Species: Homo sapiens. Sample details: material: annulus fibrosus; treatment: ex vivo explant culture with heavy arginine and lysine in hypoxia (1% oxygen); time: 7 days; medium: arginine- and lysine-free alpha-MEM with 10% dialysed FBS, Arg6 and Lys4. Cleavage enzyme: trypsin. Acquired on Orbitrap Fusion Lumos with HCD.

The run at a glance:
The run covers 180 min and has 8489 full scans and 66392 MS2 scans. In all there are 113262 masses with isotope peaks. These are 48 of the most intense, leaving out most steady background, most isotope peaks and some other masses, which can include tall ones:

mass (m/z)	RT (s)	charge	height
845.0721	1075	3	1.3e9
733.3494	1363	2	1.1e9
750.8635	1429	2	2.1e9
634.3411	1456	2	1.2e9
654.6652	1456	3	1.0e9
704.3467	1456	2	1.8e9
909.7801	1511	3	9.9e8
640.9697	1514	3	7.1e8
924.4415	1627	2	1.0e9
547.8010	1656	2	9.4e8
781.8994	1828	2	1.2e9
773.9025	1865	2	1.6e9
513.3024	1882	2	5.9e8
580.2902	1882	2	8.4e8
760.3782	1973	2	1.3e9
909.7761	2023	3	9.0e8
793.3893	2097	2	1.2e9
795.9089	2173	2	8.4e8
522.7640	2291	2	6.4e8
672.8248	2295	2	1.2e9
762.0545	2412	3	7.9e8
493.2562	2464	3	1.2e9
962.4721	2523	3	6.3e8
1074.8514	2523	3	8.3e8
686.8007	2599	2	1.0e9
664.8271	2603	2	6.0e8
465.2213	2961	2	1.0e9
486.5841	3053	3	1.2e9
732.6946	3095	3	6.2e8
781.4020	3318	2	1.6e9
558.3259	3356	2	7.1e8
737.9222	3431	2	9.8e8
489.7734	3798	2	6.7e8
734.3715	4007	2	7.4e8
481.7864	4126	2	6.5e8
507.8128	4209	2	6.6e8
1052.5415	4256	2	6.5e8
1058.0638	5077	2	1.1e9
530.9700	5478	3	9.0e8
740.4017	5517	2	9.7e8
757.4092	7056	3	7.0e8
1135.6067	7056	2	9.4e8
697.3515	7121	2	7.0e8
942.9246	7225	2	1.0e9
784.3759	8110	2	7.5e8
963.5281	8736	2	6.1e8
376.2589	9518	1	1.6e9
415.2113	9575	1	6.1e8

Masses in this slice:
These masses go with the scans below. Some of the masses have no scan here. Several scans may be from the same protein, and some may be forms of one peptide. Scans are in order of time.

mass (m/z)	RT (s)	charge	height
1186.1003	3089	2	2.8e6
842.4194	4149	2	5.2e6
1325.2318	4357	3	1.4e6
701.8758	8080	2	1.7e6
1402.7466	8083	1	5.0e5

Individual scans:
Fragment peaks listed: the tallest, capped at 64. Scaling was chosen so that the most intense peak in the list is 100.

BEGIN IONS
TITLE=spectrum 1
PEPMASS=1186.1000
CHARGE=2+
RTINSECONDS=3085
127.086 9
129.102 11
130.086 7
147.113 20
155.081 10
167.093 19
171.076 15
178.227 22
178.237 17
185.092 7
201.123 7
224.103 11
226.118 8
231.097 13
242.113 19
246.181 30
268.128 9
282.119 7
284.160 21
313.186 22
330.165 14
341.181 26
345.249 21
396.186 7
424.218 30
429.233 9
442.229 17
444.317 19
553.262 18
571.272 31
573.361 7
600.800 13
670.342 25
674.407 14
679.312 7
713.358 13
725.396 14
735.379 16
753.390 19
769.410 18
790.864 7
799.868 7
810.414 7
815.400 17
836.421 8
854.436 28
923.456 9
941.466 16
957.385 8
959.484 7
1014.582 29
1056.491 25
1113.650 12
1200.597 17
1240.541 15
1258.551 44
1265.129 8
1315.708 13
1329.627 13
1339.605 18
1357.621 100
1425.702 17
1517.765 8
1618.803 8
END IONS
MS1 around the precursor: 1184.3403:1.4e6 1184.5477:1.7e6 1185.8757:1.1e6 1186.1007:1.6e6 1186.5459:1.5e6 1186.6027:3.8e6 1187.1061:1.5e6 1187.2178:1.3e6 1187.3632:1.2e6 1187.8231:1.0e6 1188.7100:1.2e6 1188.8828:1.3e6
Interpreted peaks: 129.102 = y1-H2O, 130.086 = y1-NH3, 147.113 = y1, 185.092 = PS internal, 201.123 = b2, 224.103 = PSG-H2O internal, 231.097 = TE internal, 242.113 = PSG internal, 246.181 = y2, 282.119 = SH[Carbamidomethyl] internal, 284.160 = b3-H2O, 330.165 = VTE internal, 341.181 = VPSG internal, 345.249 = y3, 429.233 = VTEV internal, 442.229 = PSGVT internal, 444.317 = y4, 571.272 = PSGVTE internal, 573.361 = y5, 674.407 = y6, 679.312 = b13++, 725.396 = a7, 735.379 = b7-H2O, 753.390 = b7, 790.864 = b16-H2O++, 799.868 = b16++, 836.421 = b8-H2O, 854.436 = b8, 923.456 = b9-H2O, 941.466 = b9, 1014.582 = y10, 1056.491 = b10, 1113.650 = y11, 1240.541 = b12-H2O, 1258.551 = b12, 1315.708 = y13, 1329.627 = a13, 1339.605 = b13-H2O, 1357.621 = b13, 1517.765 = y15, 1618.803 = y16
Hits: {"VTTVASH[Carbamidomethyl]TSDSDVPSGVTEVVVK": "55%", "[Carbamidomethyl]-VTTVASHTSDSDVPSGVTEVVVK": "15%"}
The site of the modification is ambiguous.

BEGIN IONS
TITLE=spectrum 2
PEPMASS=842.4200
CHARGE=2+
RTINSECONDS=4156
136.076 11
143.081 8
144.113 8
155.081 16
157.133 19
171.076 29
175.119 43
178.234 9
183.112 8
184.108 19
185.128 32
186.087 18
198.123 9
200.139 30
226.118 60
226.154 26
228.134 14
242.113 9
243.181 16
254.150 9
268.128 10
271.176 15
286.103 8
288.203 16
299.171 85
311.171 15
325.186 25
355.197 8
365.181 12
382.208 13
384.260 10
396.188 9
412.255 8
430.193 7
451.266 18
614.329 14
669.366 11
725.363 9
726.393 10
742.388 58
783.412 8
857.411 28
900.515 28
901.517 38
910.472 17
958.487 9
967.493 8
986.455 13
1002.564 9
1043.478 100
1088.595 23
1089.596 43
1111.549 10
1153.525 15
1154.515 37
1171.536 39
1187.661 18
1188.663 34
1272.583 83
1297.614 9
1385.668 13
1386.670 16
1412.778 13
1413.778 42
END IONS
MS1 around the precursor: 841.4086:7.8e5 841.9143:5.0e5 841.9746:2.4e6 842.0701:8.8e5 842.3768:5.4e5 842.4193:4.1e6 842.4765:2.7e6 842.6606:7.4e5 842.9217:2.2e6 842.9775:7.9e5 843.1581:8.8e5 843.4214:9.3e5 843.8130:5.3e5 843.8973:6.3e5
Interpreted peaks: 136.076 = imm. Y, 157.133 = a2, 175.119 = y1, 185.128 = b2, 186.087 = AN internal, 200.139 = NL-CO internal, 228.134 = NL internal, 271.176 = a3, 288.203 = y2, 299.171 = b3, 384.260 = a4, 412.255 = b4, 451.266 = y3, 614.329 = y4, 725.363 = y5-NH3, 742.388 = y5, 857.411 = y6, 986.455 = y7, 1043.478 = y8, 1153.525 = y9-H2O, 1154.515 = y9-NH3, 1171.536 = y9, 1272.583 = y10, 1385.668 = y11, 1386.670 = y11 isotope
Hits: {"LANLTQGEDQYYLR": "99%"}

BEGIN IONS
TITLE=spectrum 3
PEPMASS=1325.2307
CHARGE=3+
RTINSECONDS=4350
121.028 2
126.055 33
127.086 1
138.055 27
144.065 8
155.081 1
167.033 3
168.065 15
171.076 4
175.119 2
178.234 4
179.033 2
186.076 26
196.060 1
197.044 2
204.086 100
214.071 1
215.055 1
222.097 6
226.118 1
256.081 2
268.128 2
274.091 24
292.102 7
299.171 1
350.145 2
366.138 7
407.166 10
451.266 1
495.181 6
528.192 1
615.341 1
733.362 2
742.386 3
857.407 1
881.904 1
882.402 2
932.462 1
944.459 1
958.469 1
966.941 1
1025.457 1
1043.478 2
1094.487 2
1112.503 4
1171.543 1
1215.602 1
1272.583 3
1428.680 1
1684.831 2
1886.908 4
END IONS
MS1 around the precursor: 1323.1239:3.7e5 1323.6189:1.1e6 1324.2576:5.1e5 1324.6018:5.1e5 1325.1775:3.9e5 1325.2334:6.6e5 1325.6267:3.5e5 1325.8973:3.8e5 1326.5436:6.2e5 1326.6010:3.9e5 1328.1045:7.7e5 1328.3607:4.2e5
Interpreted peaks: no ion series assigned
Hits: not identified

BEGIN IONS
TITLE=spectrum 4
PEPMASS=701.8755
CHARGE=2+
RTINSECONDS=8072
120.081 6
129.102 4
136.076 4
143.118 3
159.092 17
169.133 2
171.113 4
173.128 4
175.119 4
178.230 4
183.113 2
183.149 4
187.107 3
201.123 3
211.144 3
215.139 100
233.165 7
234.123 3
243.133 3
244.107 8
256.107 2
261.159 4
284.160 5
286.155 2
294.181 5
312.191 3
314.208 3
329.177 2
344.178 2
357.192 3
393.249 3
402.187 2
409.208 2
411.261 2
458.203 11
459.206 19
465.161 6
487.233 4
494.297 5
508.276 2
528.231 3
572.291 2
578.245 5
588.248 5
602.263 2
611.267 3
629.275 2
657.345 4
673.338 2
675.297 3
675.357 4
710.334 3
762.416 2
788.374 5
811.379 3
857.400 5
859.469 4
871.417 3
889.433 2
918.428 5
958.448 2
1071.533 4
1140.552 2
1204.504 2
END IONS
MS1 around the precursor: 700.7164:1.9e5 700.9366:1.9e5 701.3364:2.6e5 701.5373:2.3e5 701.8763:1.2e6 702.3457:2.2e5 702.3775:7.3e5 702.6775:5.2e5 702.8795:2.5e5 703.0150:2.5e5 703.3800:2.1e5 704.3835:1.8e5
Interpreted peaks: 120.081 = imm. F, 173.128 = TV-CO internal, 183.113 = TV-H2O internal, 183.149 = PI-CO internal, 201.123 = TV internal, 211.144 = PI internal, 215.139 = y2, 233.165 = a2, 261.159 = b2, 294.181 = PIT-H2O internal, 312.191 = PIT internal, 314.208 = y3, 411.261 = PITV internal, 465.161 = FDSD internal, 578.245 = b5, 675.297 = b6, 788.374 = b7, 871.417 = b8-H2O, 889.433 = b8, 1071.533 = b10-H2O
Hits: {"LFDSDPITVTVPV": "99%"}

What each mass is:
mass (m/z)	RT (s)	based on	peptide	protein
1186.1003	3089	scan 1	VTTVASH[Carbamidomethyl]TSDSDVPSGVTEVVVK (uncertain)	CLU, if the peptide is right
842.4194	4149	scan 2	LANLTQGEDQYYLR	CLU
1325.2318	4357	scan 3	no label	-
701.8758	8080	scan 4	LFDSDPITVTVPV	CLU
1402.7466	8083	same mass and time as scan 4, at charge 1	LFDSDPITVTVPV	CLU

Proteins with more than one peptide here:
- Scans 2 and 4: 2 peptides of Clusterin (CLU, P10909). These scans cover residues 372-385 and 409-421 of its 449 residues. Scan 1 may belong here too.